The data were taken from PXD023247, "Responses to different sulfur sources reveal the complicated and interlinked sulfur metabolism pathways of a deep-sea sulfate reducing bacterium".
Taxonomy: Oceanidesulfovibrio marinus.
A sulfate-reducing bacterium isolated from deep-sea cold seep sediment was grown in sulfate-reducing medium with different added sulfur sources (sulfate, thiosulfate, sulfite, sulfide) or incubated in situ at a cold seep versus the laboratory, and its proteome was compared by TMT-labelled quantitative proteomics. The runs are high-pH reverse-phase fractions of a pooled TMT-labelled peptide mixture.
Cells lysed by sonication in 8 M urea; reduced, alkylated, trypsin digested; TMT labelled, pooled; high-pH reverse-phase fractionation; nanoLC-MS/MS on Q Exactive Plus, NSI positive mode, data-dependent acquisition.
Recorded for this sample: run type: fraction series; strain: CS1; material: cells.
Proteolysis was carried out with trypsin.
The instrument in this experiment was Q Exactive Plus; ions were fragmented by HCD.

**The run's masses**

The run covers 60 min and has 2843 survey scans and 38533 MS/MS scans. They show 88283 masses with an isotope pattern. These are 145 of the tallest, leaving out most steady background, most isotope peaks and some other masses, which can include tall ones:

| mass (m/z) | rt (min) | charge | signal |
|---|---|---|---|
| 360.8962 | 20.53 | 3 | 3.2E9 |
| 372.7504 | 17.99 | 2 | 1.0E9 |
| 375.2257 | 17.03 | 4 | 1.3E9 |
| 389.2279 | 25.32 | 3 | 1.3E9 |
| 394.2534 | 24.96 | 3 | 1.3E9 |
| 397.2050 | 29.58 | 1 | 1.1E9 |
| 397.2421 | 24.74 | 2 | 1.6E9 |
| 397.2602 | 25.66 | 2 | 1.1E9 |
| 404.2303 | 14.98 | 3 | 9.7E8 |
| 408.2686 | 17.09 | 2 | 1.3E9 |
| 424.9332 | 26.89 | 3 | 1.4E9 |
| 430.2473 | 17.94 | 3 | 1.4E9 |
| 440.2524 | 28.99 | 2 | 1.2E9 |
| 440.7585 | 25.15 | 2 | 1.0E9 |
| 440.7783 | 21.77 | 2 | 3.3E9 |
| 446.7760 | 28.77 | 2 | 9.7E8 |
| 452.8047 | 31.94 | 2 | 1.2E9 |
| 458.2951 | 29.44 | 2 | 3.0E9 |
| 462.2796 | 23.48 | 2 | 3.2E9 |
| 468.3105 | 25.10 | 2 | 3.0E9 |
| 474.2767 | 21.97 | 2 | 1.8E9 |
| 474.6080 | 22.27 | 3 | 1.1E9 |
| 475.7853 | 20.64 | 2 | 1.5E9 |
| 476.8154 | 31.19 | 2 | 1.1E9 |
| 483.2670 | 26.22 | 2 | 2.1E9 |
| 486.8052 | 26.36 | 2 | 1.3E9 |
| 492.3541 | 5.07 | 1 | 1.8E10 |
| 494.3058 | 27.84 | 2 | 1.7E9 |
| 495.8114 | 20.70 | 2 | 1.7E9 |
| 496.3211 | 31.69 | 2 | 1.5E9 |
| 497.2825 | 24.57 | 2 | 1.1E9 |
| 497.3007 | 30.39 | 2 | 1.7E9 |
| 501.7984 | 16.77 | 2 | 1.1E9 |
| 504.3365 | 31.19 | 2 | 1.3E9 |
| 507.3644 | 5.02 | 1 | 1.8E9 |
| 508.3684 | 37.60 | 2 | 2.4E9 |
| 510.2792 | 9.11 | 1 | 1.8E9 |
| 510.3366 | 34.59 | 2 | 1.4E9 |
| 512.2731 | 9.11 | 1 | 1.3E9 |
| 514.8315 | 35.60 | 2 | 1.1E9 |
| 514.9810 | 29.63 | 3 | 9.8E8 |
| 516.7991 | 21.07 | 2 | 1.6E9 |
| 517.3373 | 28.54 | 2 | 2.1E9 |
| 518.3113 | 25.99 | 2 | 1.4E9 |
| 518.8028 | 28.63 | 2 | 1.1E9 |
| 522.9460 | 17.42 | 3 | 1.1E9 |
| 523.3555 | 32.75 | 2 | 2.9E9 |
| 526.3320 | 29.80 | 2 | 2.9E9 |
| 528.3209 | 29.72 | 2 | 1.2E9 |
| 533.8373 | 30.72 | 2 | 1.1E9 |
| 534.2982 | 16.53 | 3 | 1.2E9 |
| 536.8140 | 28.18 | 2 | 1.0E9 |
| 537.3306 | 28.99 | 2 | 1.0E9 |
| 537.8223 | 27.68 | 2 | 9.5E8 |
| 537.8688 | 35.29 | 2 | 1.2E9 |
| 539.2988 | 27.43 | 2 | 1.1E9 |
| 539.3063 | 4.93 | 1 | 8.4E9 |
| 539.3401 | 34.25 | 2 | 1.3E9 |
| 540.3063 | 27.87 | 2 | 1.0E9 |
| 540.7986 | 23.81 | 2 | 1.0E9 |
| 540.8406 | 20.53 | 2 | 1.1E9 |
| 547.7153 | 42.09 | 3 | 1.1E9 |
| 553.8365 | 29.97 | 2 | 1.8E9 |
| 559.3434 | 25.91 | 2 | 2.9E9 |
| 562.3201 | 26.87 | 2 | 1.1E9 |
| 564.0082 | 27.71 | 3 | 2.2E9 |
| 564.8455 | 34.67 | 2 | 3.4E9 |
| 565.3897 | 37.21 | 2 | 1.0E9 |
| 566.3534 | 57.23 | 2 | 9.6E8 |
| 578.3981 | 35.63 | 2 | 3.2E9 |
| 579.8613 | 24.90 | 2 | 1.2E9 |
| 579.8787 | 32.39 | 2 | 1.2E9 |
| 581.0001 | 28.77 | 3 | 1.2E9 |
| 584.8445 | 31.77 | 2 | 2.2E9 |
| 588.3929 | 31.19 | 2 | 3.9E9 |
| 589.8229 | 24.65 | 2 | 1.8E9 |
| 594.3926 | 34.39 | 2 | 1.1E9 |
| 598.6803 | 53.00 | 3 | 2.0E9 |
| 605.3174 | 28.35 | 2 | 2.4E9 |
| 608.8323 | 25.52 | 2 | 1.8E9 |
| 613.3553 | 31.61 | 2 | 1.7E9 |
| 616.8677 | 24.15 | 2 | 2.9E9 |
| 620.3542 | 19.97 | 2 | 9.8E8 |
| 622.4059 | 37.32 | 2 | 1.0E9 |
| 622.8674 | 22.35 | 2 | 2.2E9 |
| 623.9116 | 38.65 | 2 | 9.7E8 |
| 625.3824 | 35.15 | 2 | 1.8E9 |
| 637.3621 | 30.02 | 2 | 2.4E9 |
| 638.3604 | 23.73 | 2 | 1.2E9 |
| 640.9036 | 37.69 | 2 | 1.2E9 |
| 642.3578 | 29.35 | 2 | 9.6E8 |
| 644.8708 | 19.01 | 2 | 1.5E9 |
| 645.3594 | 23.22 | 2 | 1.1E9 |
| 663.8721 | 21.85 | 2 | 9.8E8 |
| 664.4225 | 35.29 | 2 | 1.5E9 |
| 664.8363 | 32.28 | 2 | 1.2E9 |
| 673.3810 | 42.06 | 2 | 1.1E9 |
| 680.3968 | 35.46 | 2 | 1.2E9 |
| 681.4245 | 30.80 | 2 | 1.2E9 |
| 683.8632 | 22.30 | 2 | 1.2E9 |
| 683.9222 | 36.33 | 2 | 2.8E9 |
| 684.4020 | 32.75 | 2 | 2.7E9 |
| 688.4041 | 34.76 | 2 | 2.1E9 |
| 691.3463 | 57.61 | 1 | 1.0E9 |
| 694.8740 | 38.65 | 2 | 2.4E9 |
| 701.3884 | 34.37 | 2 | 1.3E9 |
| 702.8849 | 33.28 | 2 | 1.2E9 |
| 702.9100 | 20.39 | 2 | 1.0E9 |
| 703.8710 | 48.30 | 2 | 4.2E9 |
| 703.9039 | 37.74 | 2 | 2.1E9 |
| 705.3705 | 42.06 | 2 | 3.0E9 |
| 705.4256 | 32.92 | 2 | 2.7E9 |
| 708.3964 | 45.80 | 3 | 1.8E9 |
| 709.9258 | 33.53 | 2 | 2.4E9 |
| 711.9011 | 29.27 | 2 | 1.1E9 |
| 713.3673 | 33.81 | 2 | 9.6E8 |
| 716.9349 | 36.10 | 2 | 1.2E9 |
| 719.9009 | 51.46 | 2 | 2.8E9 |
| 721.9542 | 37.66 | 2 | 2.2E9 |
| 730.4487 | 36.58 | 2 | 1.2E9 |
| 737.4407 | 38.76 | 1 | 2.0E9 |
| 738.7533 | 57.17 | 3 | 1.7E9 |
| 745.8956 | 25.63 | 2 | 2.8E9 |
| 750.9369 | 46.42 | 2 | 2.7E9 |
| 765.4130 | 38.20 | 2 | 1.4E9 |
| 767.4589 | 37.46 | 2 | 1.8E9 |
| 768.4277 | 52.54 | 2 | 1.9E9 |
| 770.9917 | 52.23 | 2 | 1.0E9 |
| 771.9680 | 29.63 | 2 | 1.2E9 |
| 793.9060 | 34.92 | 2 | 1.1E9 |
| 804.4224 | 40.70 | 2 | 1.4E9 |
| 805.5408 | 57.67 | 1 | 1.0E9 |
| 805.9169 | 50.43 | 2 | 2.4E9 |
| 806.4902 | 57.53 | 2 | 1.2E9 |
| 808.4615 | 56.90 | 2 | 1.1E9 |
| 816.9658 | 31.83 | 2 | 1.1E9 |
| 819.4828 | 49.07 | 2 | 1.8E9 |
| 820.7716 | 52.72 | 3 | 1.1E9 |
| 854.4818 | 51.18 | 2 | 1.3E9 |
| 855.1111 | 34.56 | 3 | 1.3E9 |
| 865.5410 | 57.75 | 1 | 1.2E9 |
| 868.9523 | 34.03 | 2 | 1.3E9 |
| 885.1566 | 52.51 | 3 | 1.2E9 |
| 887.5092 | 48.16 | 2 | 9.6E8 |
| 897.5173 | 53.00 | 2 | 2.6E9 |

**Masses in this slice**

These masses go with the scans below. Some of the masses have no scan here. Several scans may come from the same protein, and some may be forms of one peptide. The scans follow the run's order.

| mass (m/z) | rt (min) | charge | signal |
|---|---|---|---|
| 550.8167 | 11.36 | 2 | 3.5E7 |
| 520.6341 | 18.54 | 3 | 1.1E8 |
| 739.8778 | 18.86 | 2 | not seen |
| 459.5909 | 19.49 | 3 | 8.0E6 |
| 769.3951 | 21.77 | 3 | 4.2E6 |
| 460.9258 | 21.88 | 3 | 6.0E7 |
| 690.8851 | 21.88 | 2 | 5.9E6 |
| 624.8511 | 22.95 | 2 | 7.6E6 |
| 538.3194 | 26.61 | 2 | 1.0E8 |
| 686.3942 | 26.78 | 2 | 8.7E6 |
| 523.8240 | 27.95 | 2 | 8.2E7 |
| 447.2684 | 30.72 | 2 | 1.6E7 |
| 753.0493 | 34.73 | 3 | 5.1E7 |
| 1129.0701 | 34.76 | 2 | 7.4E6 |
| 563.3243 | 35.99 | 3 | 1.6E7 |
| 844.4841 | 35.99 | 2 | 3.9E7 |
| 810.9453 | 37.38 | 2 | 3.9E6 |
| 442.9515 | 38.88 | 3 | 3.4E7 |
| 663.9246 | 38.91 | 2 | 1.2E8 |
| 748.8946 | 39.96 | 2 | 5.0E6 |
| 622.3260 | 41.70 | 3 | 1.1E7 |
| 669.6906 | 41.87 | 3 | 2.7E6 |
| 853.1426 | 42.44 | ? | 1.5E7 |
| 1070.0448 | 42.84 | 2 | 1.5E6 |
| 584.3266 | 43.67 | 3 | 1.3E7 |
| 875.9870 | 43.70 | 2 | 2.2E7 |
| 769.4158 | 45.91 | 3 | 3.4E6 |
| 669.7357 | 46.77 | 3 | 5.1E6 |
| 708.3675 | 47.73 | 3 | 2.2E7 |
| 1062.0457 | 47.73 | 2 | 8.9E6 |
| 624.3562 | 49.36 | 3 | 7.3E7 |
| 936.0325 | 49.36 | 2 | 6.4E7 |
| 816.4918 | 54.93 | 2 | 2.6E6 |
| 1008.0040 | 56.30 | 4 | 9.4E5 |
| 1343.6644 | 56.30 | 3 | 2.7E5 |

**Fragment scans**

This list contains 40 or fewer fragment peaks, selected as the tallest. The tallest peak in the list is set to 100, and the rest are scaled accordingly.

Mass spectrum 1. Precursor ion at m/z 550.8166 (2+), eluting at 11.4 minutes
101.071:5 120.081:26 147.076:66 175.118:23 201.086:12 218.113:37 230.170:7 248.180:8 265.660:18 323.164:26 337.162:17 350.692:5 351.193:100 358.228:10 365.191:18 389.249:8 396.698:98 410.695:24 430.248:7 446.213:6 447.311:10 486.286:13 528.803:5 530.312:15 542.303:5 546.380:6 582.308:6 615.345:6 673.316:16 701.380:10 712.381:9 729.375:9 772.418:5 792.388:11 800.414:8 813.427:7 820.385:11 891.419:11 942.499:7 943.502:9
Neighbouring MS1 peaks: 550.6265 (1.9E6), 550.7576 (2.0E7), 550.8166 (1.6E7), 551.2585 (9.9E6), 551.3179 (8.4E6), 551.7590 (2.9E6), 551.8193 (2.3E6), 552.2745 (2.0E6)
Suggested sequence: [TMT6plex]-QQPETLR [moderate]
Interpreted peaks:
101.071 → imm(Q)
175.118 → y(1)
230.170 → whole tag
358.228 → b(1)
389.249 → y(3)
486.286 → b(2)
542.303 → p-NH3^2+
615.345 → y(5)
712.381 → b(4)
813.427 → b(5)

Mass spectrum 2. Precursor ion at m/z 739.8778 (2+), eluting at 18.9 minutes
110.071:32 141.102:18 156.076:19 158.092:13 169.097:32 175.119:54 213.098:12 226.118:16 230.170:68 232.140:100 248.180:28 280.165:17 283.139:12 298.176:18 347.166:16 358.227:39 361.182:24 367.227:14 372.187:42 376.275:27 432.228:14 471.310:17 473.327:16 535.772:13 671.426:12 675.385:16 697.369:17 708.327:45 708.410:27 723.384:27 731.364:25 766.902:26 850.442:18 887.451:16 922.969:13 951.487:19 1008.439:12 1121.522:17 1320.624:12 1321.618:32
Suggested sequence: [TMT6plex]-QITVSC[Carbamidomethyl]AEGER [very high]
Interpreted peaks:
158.092 → y(1)-NH3
175.119 → y(1)
230.170 → whole tag
358.227 → b(1)
361.182 → y(3)
471.310 → b(2)
671.426 → b(4)
731.364 → p-NH3^2+
1008.439 → y(9)
1121.522 → y(10)

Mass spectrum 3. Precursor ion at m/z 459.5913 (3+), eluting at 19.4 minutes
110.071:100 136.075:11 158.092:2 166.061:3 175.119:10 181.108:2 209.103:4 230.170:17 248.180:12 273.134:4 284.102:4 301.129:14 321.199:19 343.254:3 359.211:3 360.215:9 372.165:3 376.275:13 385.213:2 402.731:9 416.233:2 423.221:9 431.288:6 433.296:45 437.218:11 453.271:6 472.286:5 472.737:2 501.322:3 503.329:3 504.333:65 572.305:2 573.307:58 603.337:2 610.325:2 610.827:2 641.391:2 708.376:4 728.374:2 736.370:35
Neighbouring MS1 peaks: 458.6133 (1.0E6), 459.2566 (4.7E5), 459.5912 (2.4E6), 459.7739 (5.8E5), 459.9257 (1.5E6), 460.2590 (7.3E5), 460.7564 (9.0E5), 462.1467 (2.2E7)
Suggested sequence: [TMT6plex]-LDDYHAGK[TMT6plex] [very high]
Interpreted peaks:
110.071 → imm(H)
136.075 → imm(Y)
181.108 → internal-HA-CO
209.103 → internal-HA
230.170 → whole tag
273.134 → internal-YH-CO
301.129 → internal-YH
321.199 → y(4)^2+
343.254 → b(1)
372.165 → internal-YHA
376.275 → y(1)
402.731 → y(5)^2+
433.296 → y(2)
437.218 → b(5)^2+
472.737 → b(6)^2+
504.333 → y(3)
573.307 → b(3)
641.391 → y(4)
708.376 → a(4)
736.370 → b(4)

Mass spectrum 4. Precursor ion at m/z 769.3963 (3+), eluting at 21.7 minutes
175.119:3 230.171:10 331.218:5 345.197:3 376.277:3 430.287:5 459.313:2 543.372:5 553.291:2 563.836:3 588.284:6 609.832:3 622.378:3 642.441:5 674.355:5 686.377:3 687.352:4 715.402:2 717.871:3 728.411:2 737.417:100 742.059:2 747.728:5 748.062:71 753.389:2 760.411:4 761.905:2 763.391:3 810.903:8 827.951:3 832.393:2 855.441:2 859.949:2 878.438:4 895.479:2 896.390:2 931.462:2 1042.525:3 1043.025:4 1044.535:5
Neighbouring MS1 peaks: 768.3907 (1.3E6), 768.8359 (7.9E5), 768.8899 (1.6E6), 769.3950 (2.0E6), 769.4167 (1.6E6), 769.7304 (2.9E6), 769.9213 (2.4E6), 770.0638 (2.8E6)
Suggested sequence: [TMT6plex]-DQDK[TMT6plex]C[Carbamidomethyl]IESADYM[Oxidation]K[TMT6plex] [high]
Interpreted peaks:
230.171 → whole tag
345.197 → b(1)
376.277 → y(1)
459.313 → y(2)-CH4SO
553.291 → b(5)^2+
588.284 → b(3)
609.832 → b(6)^2+
622.378 → y(3)-CH4SO
674.355 → b(7)^2+
686.377 → y(3)
717.871 → b(8)^2+
748.062 → p-CH4SO^3+
753.389 → b(9)^2+
763.391 → p-H2O^3+
810.903 → b(10)^2+
827.951 → y(10)-CH4SO^2+
859.949 → y(10)^2+
895.479 → y(6)-CH4SO

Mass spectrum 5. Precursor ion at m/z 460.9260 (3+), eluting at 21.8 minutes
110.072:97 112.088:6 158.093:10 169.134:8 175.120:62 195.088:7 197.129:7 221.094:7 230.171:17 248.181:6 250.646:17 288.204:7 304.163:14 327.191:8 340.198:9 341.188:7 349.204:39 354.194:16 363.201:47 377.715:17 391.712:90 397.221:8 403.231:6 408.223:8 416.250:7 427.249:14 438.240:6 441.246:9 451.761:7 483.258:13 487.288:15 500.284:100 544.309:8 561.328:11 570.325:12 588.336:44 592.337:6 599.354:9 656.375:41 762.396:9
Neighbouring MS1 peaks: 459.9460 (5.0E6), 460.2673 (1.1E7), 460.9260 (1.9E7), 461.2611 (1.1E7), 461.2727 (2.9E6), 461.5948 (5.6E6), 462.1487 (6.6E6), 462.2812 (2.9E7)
Suggested sequence: [TMT6plex]-WATHGVPVER [very high]
Interpreted peaks:
110.072 → imm(H)
112.088 → imm(R-NH3)
158.093 → y(1)-NH3
169.134 → internal-VP-CO
175.120 → y(1)
195.088 → internal-HG
197.129 → internal-VP
230.171 → whole tag
250.646 → y(4)^2+
304.163 → y(2)
354.194 → b(4)-H2O^2+
363.201 → b(4)^2+
391.712 → b(5)^2+
397.221 → y(7)^2+
403.231 → y(3)
416.250 → b(1)
441.246 → b(6)^2+
487.288 → b(2)
500.284 → y(4)
570.325 → b(3)-H2O
588.336 → b(3)
599.354 → y(5)
656.375 → y(6)

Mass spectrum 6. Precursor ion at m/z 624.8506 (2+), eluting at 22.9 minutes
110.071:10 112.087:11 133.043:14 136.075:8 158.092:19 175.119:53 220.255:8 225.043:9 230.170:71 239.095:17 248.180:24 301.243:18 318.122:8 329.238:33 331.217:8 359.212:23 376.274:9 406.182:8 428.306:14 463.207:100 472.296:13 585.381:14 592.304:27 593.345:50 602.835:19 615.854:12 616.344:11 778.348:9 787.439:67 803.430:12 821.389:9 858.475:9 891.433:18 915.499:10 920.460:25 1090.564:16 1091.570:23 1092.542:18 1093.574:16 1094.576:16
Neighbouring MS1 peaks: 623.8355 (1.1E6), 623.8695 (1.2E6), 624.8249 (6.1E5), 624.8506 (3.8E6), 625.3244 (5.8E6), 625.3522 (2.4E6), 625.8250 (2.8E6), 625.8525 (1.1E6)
Suggested sequence: [TMT6plex]-VVTNC[Carbamidomethyl]LTGR [very high]
Interpreted peaks:
112.087 → imm(R-NH3)
133.043 → imm(C(cam))
158.092 → y(1)-NH3
175.119 → y(1)
230.170 → whole tag
301.243 → a(1)
329.238 → b(1)
428.306 → b(2)
803.430 → b(5)
821.389 → y(7)
920.460 → y(8)

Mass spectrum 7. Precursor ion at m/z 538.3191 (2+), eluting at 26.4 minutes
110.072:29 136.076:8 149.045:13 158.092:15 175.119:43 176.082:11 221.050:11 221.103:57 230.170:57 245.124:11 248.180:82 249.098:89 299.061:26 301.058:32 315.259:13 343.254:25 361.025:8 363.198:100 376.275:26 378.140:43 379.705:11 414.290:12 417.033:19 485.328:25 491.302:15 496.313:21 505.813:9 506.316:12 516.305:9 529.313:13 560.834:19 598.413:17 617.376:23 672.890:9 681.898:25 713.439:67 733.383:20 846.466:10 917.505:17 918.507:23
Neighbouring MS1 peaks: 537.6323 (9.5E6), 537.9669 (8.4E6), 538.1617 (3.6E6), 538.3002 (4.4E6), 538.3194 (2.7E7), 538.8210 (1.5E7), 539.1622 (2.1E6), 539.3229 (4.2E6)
Suggested sequence: [TMT6plex]-LAALDTSR [very high]
Interpreted peaks:
158.092 → y(1)-NH3
175.119 → y(1)
230.170 → whole tag
245.124 → y(2)-NH3
315.259 → a(1)
343.254 → b(1)
363.198 → y(3)
414.290 → b(2)
485.328 → b(3)
529.313 → p-H2O^2+
598.413 → b(4)
713.439 → b(5)
733.383 → y(7)

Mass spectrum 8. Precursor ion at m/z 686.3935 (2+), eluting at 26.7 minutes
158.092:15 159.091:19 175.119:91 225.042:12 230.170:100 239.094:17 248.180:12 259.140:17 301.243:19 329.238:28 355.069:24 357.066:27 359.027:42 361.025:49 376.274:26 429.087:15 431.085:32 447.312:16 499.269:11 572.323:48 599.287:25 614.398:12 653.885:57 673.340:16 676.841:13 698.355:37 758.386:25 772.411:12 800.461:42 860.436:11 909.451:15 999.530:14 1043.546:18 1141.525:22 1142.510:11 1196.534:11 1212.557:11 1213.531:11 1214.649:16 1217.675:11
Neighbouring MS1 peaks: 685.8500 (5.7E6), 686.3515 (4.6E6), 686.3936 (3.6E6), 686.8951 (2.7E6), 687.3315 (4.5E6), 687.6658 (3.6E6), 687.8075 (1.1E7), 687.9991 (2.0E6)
Suggested sequence: [TMT6plex]-VQDGELQVVR [very high]
Interpreted peaks:
158.092 → y(1)-NH3
175.119 → y(1)
230.170 → whole tag
301.243 → a(1)
329.238 → b(1)
572.323 → b(3)
614.398 → y(5)
758.386 → b(5)
800.461 → y(7)
999.530 → b(7)
1043.546 → y(9)

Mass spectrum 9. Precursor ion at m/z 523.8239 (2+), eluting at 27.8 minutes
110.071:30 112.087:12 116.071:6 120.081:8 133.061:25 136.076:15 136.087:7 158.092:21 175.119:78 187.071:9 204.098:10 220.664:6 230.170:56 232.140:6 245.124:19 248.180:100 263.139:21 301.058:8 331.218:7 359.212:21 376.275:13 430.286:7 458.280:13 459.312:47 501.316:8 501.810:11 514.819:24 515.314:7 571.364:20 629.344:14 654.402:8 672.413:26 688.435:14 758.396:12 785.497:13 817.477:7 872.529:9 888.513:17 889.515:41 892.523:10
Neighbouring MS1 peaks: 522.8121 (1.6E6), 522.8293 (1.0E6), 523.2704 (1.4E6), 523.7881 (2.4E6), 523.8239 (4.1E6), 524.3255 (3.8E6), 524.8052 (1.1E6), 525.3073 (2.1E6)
Suggested sequence: [TMT6plex]-EVLTLSR [very high]
Interpreted peaks:
112.087 → imm(R-NH3)
158.092 → y(1)-NH3
175.119 → y(1)
230.170 → whole tag
245.124 → y(2)-NH3
331.218 → a(1)
359.212 → b(1)
430.286 → a(2)
458.280 → b(2)
514.819 → p-H2O^2+
515.314 → p-NH3^2+
571.364 → b(3)
654.402 → b(4)-H2O
672.413 → b(4)
688.435 → y(6)
785.497 → b(5)
872.529 → b(6)

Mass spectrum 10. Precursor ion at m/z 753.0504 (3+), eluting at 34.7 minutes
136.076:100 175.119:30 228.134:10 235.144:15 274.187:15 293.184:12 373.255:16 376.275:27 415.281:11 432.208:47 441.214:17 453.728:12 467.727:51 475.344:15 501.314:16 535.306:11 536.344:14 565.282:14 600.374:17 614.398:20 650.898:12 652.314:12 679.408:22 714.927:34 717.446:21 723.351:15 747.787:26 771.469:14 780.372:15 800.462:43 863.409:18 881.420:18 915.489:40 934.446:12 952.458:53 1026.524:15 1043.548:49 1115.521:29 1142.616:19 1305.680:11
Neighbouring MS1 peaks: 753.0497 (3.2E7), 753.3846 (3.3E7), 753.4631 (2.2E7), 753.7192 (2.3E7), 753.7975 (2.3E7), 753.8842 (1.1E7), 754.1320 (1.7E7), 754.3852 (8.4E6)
Relative to scan 8, the neutral mass is about 885.36 Da heavier. Recurring here: scan 8's y(1), y(5), y(7) and y(9).
Suggested sequence: [TMT6plex]-GYDSAGTAYVQDGELQVVR [very high]
Interpreted peaks:
136.076 → imm(Y)
175.119 → y(1)
228.134 → internal-VQ
274.187 → y(2)
373.255 → y(3)
501.314 → y(4)
565.282 → b(3)
614.398 → y(5)
652.314 → b(4)
723.351 → b(5)
780.372 → b(6)
800.462 → y(7)
863.409 → b(7)-H2O
881.420 → b(7)
915.489 → y(8)
934.446 → b(8)-H2O
952.458 → b(8)
1026.524 → y(9)-NH3
1043.548 → y(9)
1115.521 → b(9)
1142.616 → y(10)
1305.680 → y(11)

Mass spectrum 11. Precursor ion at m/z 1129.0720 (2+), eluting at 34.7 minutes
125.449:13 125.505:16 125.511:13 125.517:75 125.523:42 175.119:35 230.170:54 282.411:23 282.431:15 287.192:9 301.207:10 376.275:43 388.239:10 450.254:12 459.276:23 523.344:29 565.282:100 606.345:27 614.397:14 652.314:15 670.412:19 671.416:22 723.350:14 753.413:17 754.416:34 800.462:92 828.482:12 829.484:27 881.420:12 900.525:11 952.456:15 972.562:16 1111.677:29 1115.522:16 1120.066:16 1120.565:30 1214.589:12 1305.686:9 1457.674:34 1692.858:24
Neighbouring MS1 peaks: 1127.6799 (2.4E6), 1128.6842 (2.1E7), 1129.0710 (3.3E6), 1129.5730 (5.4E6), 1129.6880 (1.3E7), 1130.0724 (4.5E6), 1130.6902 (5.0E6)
Same neutral mass as scan 10, at another charge and at about the same time. Shared peaks include scan 10's b(5), b(7), b(8), b(9), y(1), y(5), y(7) and y(11).
Suggested sequence: [TMT6plex]-GYDSAGTAYVQDGELQVVR [very high]
Interpreted peaks:
175.119 → y(1)
230.170 → whole tag
287.192 → b(1)
450.254 → b(2)
565.282 → b(3)
614.397 → y(5)
652.314 → b(4)
723.350 → b(5)
800.462 → y(7)
881.420 → b(7)
952.456 → b(8)
1115.522 → b(9)
1120.066 → p-H2O^2+
1120.565 → p-NH3^2+
1214.589 → b(10)
1305.686 → y(11)
1457.674 → b(12)
1692.858 → y(16)

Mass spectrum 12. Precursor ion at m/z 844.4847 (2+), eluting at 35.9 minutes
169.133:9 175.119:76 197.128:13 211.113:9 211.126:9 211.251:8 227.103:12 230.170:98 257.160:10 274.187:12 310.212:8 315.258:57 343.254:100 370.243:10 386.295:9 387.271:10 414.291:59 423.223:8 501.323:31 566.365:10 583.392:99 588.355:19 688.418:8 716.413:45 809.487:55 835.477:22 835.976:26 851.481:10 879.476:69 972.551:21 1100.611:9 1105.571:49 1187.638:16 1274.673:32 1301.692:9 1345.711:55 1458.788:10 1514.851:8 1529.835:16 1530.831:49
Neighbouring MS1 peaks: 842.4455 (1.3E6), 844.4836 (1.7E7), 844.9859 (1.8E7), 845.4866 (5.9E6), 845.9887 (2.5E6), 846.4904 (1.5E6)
Suggested sequence: [TMT6plex]-IASSQYPEPVIVR [very high]
Interpreted peaks:
169.133 → internal-PV-CO
175.119 → y(1)
197.128 → internal-PV
227.103 → internal-PE
230.170 → whole tag
257.160 → y(2)-NH3
274.187 → y(2)
310.212 → internal-PVI
315.258 → a(1)
343.254 → b(1)
370.243 → y(3)-NH3
386.295 → a(2)
387.271 → y(3)
414.291 → b(2)
423.223 → internal-PEPV
501.323 → b(3)
566.365 → y(5)-NH3
583.392 → y(5)
588.355 → b(4)
688.418 → a(5)
716.413 → b(5)
809.487 → y(7)
835.477 → p-H2O^2+
835.976 → p-NH3^2+
851.481 → a(6)
879.476 → b(6)
972.551 → y(8)
1100.611 → y(9)
1105.571 → b(8)
1187.638 → y(10)
1274.673 → y(11)
1301.692 → b(10)
1345.711 → y(12)

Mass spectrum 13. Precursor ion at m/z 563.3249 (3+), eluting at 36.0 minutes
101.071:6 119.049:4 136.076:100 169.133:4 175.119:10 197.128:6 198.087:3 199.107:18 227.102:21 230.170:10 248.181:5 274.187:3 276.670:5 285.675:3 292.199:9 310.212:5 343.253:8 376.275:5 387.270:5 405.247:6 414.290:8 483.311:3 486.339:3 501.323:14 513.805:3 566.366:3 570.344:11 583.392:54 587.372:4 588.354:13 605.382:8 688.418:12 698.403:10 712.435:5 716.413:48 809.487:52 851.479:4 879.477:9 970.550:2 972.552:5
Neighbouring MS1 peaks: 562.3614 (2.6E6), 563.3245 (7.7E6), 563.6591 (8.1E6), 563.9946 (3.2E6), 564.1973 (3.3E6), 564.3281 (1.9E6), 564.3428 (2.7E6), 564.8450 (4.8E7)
The same neutral mass as scan 12, in a different charge state and at about the same time. Shared peaks include scan 12's b(5), b(6), y(1), y(2), y(3), y(5), y(7) and y(8).
Suggested sequence: [TMT6plex]-IASSQYPEPVIVR [very high]
Interpreted peaks:
101.071 → imm(Q)
136.076 → imm(Y)
169.133 → internal-PV-CO
175.119 → y(1)
197.128 → internal-PV
199.107 → internal-PE-CO
227.102 → internal-PE
230.170 → whole tag
274.187 → y(2)
292.199 → y(5)^2+
310.212 → internal-PVI
343.253 → b(1)
387.270 → y(3)
405.247 → y(7)^2+
414.290 → b(2)
483.311 → b(3)-H2O
486.339 → y(4)
501.323 → b(3)
566.366 → y(5)-NH3
570.344 → b(4)-H2O
583.392 → y(5)
588.354 → b(4)
688.418 → a(5)
698.403 → b(5)-H2O
712.435 → y(6)
716.413 → b(5)
809.487 → y(7)
851.479 → a(6)
879.477 → b(6)
972.552 → y(8)

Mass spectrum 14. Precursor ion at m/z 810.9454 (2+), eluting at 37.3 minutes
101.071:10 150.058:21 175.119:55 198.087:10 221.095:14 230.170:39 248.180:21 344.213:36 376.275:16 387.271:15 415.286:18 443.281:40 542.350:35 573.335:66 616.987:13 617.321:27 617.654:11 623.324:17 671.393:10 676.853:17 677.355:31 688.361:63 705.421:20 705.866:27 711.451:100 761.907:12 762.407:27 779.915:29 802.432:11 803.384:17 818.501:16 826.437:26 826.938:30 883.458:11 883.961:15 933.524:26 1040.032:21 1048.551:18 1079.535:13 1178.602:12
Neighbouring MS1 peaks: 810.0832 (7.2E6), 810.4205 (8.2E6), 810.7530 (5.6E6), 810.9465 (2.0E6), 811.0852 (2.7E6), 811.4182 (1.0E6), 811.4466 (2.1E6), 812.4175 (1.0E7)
Suggested sequence: [TMT6plex]-NVVYLN[Deamidated]DGELVR [very high]
Interpreted peaks:
175.119 → y(1)
230.170 → whole tag
344.213 → b(1)
387.271 → y(3)
415.286 → a(2)
443.281 → b(2)
542.350 → b(3)
573.335 → y(5)
688.361 → y(6)
802.432 → p-NH3^2+
803.384 → y(7)
818.501 → b(5)
933.524 → b(6)
1048.551 → b(7)
1079.535 → y(9)
1178.602 → y(10)

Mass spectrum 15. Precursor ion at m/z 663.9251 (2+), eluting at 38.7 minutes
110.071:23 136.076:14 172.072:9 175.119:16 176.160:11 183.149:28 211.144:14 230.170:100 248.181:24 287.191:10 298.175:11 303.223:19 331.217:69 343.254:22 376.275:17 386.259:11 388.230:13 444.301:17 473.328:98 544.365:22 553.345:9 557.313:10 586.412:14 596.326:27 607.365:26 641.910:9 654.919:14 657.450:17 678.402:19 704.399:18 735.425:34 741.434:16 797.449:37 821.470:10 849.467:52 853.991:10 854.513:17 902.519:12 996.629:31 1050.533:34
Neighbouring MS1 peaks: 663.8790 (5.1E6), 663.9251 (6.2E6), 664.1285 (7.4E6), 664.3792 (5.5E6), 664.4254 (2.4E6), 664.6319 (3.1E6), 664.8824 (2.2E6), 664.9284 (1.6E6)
Suggested sequence: [TMT6plex]-TPELALPK[TMT6plex] [very high]
Interpreted peaks:
230.170 → whole tag
303.223 → a(1)
331.217 → b(1)
376.275 → y(1)
473.328 → y(2)
557.313 → b(3)
586.412 → y(3)
654.919 → p-H2O^2+
657.450 → y(4)
741.434 → b(5)
854.513 → b(6)
996.629 → y(7)
Looks chimeric with: [TMT6plex]-LTYAGNPLSVK[TMT6plex]PLEDAHGGVR [z=4] - y(1) 175.119, y(4) 388.230, b(2) 444.301, y(6) 596.326, b(3) 607.365, b(4) 678.402, b(5) 735.425, b(6) 849.467, y(10) 1050.533

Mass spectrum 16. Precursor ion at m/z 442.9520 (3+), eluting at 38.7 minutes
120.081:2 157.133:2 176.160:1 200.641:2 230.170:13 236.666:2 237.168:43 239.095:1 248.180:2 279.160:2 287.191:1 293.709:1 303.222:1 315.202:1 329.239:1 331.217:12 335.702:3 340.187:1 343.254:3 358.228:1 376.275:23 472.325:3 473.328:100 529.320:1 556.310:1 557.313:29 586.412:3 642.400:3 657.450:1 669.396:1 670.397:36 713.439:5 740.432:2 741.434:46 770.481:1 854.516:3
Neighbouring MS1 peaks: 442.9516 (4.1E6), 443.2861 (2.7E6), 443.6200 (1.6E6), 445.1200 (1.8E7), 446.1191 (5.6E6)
The same neutral mass as scan 15, at another charge and at about the same time. The peaks in common include scan 15's b(1), b(3), b(5), b(6), y(1), y(2), y(3) and y(4).
Suggested sequence: [TMT6plex]-TPELALPK[TMT6plex] [very high]
Interpreted peaks:
230.170 → whole tag
237.168 → y(2)^2+
293.709 → y(3)^2+
303.222 → a(1)
331.217 → b(1)
340.187 → internal-PEL
376.275 → y(1)
473.328 → y(2)
529.320 → a(3)
557.313 → b(3)
586.412 → y(3)
642.400 → a(4)
657.450 → y(4)
670.397 → b(4)
713.439 → a(5)
741.434 → b(5)
854.516 → b(6)

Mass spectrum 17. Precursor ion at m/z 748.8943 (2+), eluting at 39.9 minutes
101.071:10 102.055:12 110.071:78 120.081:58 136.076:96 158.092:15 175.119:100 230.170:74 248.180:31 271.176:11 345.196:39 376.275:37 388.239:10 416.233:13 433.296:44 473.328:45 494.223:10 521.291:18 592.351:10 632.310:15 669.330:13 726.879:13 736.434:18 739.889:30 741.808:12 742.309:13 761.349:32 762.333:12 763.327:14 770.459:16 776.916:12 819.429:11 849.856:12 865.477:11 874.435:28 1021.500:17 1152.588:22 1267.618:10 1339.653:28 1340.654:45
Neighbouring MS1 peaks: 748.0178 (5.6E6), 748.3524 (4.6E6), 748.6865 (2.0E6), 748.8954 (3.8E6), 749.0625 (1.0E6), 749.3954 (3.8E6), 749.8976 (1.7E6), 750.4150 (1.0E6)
Suggested sequence: [TMT6plex]-DASEELFTSLR [very high]
Interpreted peaks:
102.055 → imm(E)
120.081 → imm(F)
158.092 → y(1)-NH3
175.119 → y(1)
230.170 → whole tag
271.176 → y(2)-NH3
345.196 → b(1)
388.239 → a(2)
416.233 → b(2)
632.310 → b(4)
736.434 → y(6)
739.889 → p-H2O^2+
761.349 → b(5)
865.477 → y(7)
874.435 → b(6)
1021.500 → b(7)
1152.588 → y(10)

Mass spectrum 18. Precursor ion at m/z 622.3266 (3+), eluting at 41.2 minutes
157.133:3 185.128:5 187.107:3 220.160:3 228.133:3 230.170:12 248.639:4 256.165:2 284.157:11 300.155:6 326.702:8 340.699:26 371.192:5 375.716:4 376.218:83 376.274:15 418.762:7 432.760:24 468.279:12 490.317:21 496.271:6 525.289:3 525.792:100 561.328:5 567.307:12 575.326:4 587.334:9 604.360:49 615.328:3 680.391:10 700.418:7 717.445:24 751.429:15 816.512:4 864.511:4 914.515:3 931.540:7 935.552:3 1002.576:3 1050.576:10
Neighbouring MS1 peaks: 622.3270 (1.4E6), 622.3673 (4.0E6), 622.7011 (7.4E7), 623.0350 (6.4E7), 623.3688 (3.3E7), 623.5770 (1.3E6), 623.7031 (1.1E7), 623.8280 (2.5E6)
Suggested sequence: [TMT6plex]-HEIAAIADEPVEEGR [moderate]
Interpreted peaks:
157.133 → internal-IA-CO
185.128 → internal-IA
230.170 → whole tag
248.639 → b(2)^2+
256.165 → internal-IAA
300.155 → internal-IAD
340.699 → b(4)^2+
371.192 → internal-AIAD
376.218 → b(5)^2+
432.760 → b(6)^2+
468.279 → b(7)^2+
496.271 → b(2)
525.792 → b(8)^2+
680.391 → b(4)
751.429 → b(5)
864.511 → b(6)
935.552 → b(7)
1050.576 → b(8)

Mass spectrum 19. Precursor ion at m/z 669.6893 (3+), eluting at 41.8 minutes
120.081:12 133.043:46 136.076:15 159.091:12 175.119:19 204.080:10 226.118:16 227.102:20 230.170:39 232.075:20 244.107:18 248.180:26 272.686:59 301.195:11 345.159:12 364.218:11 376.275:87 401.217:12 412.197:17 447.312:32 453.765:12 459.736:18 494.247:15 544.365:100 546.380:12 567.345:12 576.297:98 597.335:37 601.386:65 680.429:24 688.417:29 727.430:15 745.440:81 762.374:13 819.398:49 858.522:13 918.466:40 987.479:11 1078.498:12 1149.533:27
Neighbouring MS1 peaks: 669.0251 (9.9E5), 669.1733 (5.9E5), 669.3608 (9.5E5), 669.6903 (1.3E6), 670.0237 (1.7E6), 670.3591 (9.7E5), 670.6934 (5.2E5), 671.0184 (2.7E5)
Suggested sequence: [TMT6plex]-HVTLPELEEMPVPER with an M+2 precursor [low]
Interpreted peaks:
175.119 → y(1)
230.170 → whole tag
401.217 → y(3)
453.765 → b(6)^2+
567.345 → b(3)
597.335 → y(5)
680.429 → b(4)

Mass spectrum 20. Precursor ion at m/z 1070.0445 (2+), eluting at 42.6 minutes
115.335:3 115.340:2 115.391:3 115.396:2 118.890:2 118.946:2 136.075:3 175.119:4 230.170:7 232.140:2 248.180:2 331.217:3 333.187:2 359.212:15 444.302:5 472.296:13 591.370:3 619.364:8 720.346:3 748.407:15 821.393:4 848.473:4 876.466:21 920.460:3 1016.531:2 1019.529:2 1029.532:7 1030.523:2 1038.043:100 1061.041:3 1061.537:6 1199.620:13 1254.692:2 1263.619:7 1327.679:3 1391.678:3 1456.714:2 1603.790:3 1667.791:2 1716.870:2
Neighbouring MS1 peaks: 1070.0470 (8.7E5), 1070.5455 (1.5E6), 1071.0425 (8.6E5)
Against scan 6, the neutral mass is about 890.39 Da heavier. Shared peaks include that scan's y(1), y(7) and y(8).
Suggested sequence: [TMT6plex]-EIFEQPM[Oxidation]VVTNC[Carbamidomethyl]LTGR [very high]
Interpreted peaks:
175.119 → y(1)
230.170 → whole tag
232.140 → y(2)
331.217 → a(1)
333.187 → y(3)
359.212 → b(1)
444.302 → a(2)
472.296 → b(2)
591.370 → a(3)
619.364 → b(3)
720.346 → y(6)
748.407 → b(4)
821.393 → y(7)
848.473 → a(5)
876.466 → b(5)
920.460 → y(8)
1019.529 → y(9)
1038.043 → p-CH4SO^2+
1061.041 → p-H2O^2+
1061.537 → p-NH3^2+
1199.620 → y(11)-CH4SO
1254.692 → b(9)-CH4SO
1263.619 → y(11)
1327.679 → y(12)-CH4SO
1391.678 → y(12)
1456.714 → y(13)-CH4SO
1603.790 → y(14)-CH4SO
1667.791 → y(14)
1716.870 → y(15)-CH4SO

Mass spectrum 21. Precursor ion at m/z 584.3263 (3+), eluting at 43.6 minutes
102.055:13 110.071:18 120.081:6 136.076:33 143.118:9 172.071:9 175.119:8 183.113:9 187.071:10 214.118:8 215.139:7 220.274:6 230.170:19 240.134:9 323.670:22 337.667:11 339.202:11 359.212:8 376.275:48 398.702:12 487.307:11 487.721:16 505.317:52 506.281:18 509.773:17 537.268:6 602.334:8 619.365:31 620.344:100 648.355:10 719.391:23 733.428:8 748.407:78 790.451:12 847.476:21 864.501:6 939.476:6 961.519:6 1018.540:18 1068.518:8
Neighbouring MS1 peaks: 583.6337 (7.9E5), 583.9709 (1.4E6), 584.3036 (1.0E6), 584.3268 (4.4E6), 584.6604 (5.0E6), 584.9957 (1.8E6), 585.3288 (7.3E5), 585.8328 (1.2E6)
Suggested sequence: [TMT6plex]-EFLEVNGLDEK[TMT6plex] [very high]
Interpreted peaks:
102.055 → imm(E)
120.081 → imm(F)
172.071 → internal-NG
214.118 → internal-VN
230.170 → whole tag
359.212 → b(1)
376.275 → y(1)
487.307 → y(2)-H2O
505.317 → y(2)
506.281 → b(2)
602.334 → y(3)-H2O
619.365 → b(3)
620.344 → y(3)
733.428 → y(4)
748.407 → b(4)
790.451 → y(5)
847.476 → b(5)
961.519 → b(6)
1018.540 → b(7)

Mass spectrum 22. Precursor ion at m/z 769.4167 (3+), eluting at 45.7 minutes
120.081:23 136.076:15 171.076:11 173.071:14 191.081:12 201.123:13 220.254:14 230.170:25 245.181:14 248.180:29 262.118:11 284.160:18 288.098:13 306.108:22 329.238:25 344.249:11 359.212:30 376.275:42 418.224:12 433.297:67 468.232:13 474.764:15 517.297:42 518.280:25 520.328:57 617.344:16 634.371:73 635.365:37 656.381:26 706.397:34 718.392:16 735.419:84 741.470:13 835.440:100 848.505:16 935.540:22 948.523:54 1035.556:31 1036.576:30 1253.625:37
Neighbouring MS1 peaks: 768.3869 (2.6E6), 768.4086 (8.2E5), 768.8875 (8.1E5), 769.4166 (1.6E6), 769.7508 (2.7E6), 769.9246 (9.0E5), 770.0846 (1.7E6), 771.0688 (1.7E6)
Suggested sequence: not identified

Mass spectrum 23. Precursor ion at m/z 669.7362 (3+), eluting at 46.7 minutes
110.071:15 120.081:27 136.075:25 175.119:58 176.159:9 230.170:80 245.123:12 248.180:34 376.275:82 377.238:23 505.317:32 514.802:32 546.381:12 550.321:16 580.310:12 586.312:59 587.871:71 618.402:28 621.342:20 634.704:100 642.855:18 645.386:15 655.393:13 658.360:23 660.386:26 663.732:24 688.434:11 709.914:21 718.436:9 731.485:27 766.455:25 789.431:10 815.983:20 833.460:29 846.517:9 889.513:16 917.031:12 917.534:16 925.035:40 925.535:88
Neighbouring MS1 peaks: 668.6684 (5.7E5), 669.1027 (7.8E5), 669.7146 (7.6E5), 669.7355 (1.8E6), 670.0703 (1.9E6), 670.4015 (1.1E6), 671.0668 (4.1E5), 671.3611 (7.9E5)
Suggested sequence: [TMT6plex]-FVLEDK[TMT6plex]EVLTLSR [very high]
Interpreted peaks:
120.081 → imm(F)
175.119 → y(1)
230.170 → whole tag
245.123 → y(2)-NH3
377.238 → b(1)
587.871 → y(8)^2+
645.386 → y(9)^2+
660.386 → b(7)^2+
663.732 → p-H2O^3+
688.434 → y(6)
709.914 → b(8)^2+
718.436 → b(4)
766.455 → b(9)^2+
815.983 → y(12)^2+
833.460 → b(5)
917.031 → b(12)^2+
917.534 → b(12)^2+ isotope

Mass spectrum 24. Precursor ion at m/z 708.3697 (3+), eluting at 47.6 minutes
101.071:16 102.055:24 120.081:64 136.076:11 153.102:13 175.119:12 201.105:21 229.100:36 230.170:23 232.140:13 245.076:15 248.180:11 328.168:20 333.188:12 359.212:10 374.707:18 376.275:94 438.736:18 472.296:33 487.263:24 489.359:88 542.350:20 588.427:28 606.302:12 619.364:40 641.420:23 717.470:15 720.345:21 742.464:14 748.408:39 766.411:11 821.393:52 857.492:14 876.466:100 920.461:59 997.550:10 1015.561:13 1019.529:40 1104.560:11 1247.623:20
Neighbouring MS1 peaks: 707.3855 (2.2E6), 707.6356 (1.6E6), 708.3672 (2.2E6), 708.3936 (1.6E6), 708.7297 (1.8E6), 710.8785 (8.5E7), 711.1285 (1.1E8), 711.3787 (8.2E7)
Compared with scan 20, this peptide measures about 15.99 Da lighter. Shared peaks include that scan's b(5), y(1), y(2), y(3), y(6), y(7), y(8) and y(9). Moved by the same mass: scan 20's y(11) to 1247.623.
Suggested sequence: [TMT6plex]-EIFEQPMVVTNC[Carbamidomethyl]LTGR [very high]
Interpreted peaks:
101.071 → imm(Q)
102.055 → imm(E)
120.081 → imm(F)
175.119 → y(1)
201.105 → internal-PM-CO
229.100 → internal-PM
230.170 → whole tag
232.140 → y(2)
328.168 → internal-PMV
333.188 → y(3)
359.212 → b(1)
472.296 → b(2)
606.302 → y(5)
619.364 → b(3)
720.345 → y(6)
748.408 → b(4)
821.393 → y(7)
876.466 → b(5)
920.461 → y(8)
1019.529 → y(9)
1104.560 → b(7)
1247.623 → y(11)
Looks chimeric with: [TMT6plex]-ALQVTDGTFDEEVLK[TMT6plex] [z=3] - y(1) 376.275, y(2) 489.359, b(3) 542.350, y(3) 588.427, b(4) 641.420, y(4) 717.470, b(5) 742.464, b(6) 857.492, b(8) 1015.561

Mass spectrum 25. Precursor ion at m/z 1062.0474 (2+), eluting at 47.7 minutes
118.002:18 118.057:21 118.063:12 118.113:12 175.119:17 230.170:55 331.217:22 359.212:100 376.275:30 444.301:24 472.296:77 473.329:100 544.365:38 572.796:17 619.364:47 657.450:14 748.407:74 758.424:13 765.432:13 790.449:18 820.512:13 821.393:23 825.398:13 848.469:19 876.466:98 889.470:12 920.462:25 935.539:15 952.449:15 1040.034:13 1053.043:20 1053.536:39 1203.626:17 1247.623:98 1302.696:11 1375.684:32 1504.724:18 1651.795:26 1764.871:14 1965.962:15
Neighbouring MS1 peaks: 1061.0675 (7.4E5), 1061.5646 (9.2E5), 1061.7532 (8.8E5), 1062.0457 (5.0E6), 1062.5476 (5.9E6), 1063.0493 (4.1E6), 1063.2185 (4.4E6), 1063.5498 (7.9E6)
The same neutral mass as scan 24, at another charge and at about the same time. Recurring here: that scan's b(2), b(3), b(4), b(5), y(1), y(7), y(8) and y(11).
Suggested sequence: [TMT6plex]-EIFEQPMVVTNC[Carbamidomethyl]LTGR [very high]
Interpreted peaks:
175.119 → y(1)
230.170 → whole tag
331.217 → a(1)
359.212 → b(1)
444.301 → a(2)
472.296 → b(2)
619.364 → b(3)
748.407 → b(4)
821.393 → y(7)
848.469 → a(5)
876.466 → b(5)
920.462 → y(8)
1053.043 → p-H2O^2+
1053.536 → p-NH3^2+
1203.626 → b(8)
1247.623 → y(11)
1302.696 → b(9)
1375.684 → y(12)
1504.724 → y(13)
1651.795 → y(14)
1764.871 → y(15)

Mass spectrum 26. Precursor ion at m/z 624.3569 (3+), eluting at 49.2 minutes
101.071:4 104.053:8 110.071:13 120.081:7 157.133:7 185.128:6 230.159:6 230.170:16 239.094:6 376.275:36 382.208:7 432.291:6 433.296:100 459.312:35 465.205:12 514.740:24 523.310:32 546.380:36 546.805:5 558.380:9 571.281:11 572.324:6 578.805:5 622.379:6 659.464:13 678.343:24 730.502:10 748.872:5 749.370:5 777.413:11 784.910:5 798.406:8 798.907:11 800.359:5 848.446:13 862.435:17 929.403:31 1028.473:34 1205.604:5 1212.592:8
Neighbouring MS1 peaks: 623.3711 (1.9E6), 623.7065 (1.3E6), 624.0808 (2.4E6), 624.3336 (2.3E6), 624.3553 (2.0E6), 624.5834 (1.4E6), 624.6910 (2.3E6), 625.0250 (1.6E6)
Suggested sequence: [TMT6plex]-EPNDDEVIAILGK[TMT6plex] [very high]
Interpreted peaks:
157.133 → internal-IA-CO
185.128 → internal-IA
230.170 → whole tag
376.275 → y(1)
433.296 → y(2)
546.380 → y(3)
659.464 → y(4)
730.502 → y(5)
800.359 → b(5)
929.403 → b(6)
1028.473 → b(7)
1212.592 → b(9)
Looks chimeric with: [TMT6plex]-FWDVALEDHPGVQM[Oxidation]VM[Oxidation]K[TMT6plex] [z=4] - y(2) 523.310, y(3) 622.379, b(3) 678.343, b(4) 777.413, b(5) 848.446, b(8) 1205.604

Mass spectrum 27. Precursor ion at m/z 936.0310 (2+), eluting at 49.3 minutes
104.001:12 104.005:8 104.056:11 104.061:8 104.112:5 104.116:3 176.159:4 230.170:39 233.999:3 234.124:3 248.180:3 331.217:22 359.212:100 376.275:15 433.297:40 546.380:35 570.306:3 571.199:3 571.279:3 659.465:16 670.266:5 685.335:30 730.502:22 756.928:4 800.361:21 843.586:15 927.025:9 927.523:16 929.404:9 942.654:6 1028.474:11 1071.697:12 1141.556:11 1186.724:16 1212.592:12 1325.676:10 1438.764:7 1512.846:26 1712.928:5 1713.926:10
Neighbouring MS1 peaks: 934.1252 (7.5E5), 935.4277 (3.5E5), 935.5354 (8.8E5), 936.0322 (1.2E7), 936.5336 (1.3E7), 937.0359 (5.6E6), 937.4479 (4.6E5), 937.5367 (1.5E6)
The same neutral mass as scan 26, at another charge and at about the same time. Recurring here: that scan's b(6), b(7), b(9), y(1), y(2), y(3), y(4) and y(5).
Suggested sequence: [TMT6plex]-EPNDDEVIAILGK[TMT6plex] [very high]
Interpreted peaks:
230.170 → whole tag
331.217 → a(1)
359.212 → b(1)
376.275 → y(1)
433.297 → y(2)
546.380 → y(3)
570.306 → b(3)
571.199 → internal-PNDDE
659.465 → y(4)
670.266 → internal-PNDDEV
685.335 → b(4)
730.502 → y(5)
756.928 → y(12)^2+
800.361 → b(5)
843.586 → y(6)
927.025 → p-H2O^2+
927.523 → p-NH3^2+
929.404 → b(6)
942.654 → y(7)
1028.474 → b(7)
1071.697 → y(8)
1141.556 → b(8)
1186.724 → y(9)
1212.592 → b(9)
1325.676 → b(10)
1438.764 → b(11)
1512.846 → y(12)

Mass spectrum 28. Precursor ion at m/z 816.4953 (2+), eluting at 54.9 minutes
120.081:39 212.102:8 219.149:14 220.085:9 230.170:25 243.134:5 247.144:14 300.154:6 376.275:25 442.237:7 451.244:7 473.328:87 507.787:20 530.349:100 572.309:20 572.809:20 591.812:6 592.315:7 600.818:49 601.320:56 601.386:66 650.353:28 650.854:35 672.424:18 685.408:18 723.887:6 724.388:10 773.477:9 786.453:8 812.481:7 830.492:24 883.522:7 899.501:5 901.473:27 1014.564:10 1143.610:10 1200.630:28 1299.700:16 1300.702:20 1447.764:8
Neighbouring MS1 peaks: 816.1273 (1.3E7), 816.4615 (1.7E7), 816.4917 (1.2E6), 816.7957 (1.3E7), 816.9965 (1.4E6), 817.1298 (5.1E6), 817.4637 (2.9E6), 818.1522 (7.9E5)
Suggested sequence: [TMT6plex]-ALALADDLFPK[TMT6plex] [very low]
Interpreted peaks:
120.081 → imm(F)
230.170 → whole tag
300.154 → internal-LAD
376.275 → y(1)
473.328 → y(2)
830.492 → y(5)-H2O
899.501 → b(7)

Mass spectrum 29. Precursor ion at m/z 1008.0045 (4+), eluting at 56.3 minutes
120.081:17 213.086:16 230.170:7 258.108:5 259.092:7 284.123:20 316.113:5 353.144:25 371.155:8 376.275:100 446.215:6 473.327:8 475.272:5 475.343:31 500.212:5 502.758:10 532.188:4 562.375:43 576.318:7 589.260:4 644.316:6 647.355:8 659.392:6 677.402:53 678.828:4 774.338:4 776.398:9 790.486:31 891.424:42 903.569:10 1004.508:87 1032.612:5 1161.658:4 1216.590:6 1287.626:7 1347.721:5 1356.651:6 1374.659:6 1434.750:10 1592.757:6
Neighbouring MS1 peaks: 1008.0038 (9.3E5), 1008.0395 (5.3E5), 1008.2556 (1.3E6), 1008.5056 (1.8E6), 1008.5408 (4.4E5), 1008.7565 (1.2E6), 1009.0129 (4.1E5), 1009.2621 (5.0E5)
Suggested sequence: [TMT6plex]-SSATAEDLPDASFAGQQESFLNVSGEEELLDSVK[TMT6plex] [very high]
Interpreted peaks:
120.081 → imm(F)
213.086 → internal-PD
230.170 → whole tag
258.108 → internal-QE
259.092 → internal-EE
284.123 → internal-PDA
316.113 → internal-AED
371.155 → internal-PDAS
376.275 → y(1)
475.272 → b(3)
475.343 → y(2)
562.375 → y(3)
576.318 → b(4)
589.260 → internal-PDASFA
647.355 → b(5)
659.392 → y(4)-H2O
677.402 → y(4)
776.398 → b(6)
790.486 → y(5)
891.424 → b(7)
903.569 → y(6)
1004.508 → b(8)
1032.612 → y(7)
1161.658 → y(8)
1216.590 → b(10)
1287.626 → b(11)
1347.721 → y(10)
1356.651 → b(12)-H2O
1374.659 → b(12)
1434.750 → y(11)
1592.757 → b(14)

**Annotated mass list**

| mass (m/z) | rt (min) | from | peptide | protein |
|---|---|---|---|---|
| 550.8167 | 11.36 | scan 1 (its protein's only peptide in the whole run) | [TMT6plex]-QQPETLR (uncertain) | Uncharacterized protein (A0A6P1ZL57), if the peptide is right (rests on one peptide) |
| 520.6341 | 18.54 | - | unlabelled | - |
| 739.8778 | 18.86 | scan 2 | [TMT6plex]-QITVSC[Carbamidomethyl]AEGER | ppsA |
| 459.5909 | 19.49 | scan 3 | [TMT6plex]-LDDYHAGK[TMT6plex] | ppsA |
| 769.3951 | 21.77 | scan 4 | [TMT6plex]-DQDK[TMT6plex]C[Carbamidomethyl]IESADYM[Oxidation]K[TMT6plex] | Cytochrome C (A0A6P1ZCN3) |
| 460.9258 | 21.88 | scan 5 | [TMT6plex]-WATHGVPVER | glmS |
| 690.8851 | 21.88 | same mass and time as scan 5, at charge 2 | [TMT6plex]-WATHGVPVER | glmS |
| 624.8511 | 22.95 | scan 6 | [TMT6plex]-VVTNC[Carbamidomethyl]LTGR | glmS |
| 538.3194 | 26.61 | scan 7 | [TMT6plex]-LAALDTSR | glmS |
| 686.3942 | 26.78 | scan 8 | [TMT6plex]-VQDGELQVVR | glmS |
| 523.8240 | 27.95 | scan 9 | [TMT6plex]-EVLTLSR | ppsA |
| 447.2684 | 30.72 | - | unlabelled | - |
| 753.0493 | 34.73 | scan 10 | [TMT6plex]-GYDSAGTAYVQDGELQVVR | glmS |
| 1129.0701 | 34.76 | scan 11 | [TMT6plex]-GYDSAGTAYVQDGELQVVR | glmS |
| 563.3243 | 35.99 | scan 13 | [TMT6plex]-IASSQYPEPVIVR | ppsA |
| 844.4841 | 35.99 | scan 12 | [TMT6plex]-IASSQYPEPVIVR | ppsA |
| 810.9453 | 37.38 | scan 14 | [TMT6plex]-NVVYLN[Deamidated]DGELVR | glmS |
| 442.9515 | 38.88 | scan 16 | [TMT6plex]-TPELALPK[TMT6plex] | Cytochrome C (A0A6P1ZCN3) |
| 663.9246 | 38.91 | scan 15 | [TMT6plex]-TPELALPK[TMT6plex] | Cytochrome C (A0A6P1ZCN3) |
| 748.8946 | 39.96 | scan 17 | [TMT6plex]-DASEELFTSLR | xsc |
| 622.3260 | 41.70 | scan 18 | [TMT6plex]-HEIAAIADEPVEEGR (uncertain) | xsc, if the peptide is right |
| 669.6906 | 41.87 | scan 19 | [TMT6plex]-HVTLPELEEMPVPER with an M+2 precursor (only a guess) | glmS, if the peptide is right |
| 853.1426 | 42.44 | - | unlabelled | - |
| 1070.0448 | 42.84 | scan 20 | [TMT6plex]-EIFEQPM[Oxidation]VVTNC[Carbamidomethyl]LTGR | glmS |
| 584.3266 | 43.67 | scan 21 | [TMT6plex]-EFLEVNGLDEK[TMT6plex] | ppsA |
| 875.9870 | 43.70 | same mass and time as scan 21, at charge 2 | [TMT6plex]-EFLEVNGLDEK[TMT6plex] | ppsA |
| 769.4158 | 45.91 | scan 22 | unlabelled | - |
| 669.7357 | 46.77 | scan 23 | [TMT6plex]-FVLEDK[TMT6plex]EVLTLSR | ppsA |
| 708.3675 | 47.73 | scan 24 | [TMT6plex]-EIFEQPMVVTNC[Carbamidomethyl]LTGR | glmS |
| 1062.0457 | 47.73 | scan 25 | [TMT6plex]-EIFEQPMVVTNC[Carbamidomethyl]LTGR | glmS |
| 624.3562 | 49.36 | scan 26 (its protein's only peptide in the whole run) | [TMT6plex]-EPNDDEVIAILGK[TMT6plex] | GatB/YqeY domain-containing protein (A0ABX6NC84) (rests on one peptide) |
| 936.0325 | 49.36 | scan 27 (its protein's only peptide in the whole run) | [TMT6plex]-EPNDDEVIAILGK[TMT6plex] | GatB/YqeY domain-containing protein (A0ABX6NC84) (rests on one peptide) |
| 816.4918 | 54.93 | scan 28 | [TMT6plex]-ALALADDLFPK[TMT6plex] (only a guess) | glmS, if the peptide is right |
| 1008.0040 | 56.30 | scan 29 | [TMT6plex]-SSATAEDLPDASFAGQQESFLNVSGEEELLDSVK[TMT6plex] | ppsA |
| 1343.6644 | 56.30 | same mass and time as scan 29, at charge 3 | [TMT6plex]-SSATAEDLPDASFAGQQESFLNVSGEEELLDSVK[TMT6plex] | ppsA |

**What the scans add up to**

- Scans 2, 3, 9, 12, 13, 21, 23 and 29: 7 peptides of Phosphoenolpyruvate synthase (ppsA, A0ABX6NM34). These scans cover residues 55-65, 70-77, 126-159, 289-301, 448-458 and 566-578 of its 797 residues.
- Scans 4, 15 and 16: 2 peptides of Cytochrome C (DQK91_17345, A0A6P1ZCN3). These scans cover residues 34-54 of its 128 residues.
- Scans 5, 6, 7, 8, 10, 11, 14, 20, 24 and 25: 7 peptides of Glutamine--fructose-6-phosphate aminotransferase [isomerizing] (glmS, A0ABX6NHY8). These scans cover residues 28-46, 58-65, 75-84, 213-224 and 267-282 of its 615 residues. Scans 19 and 28 may belong here too.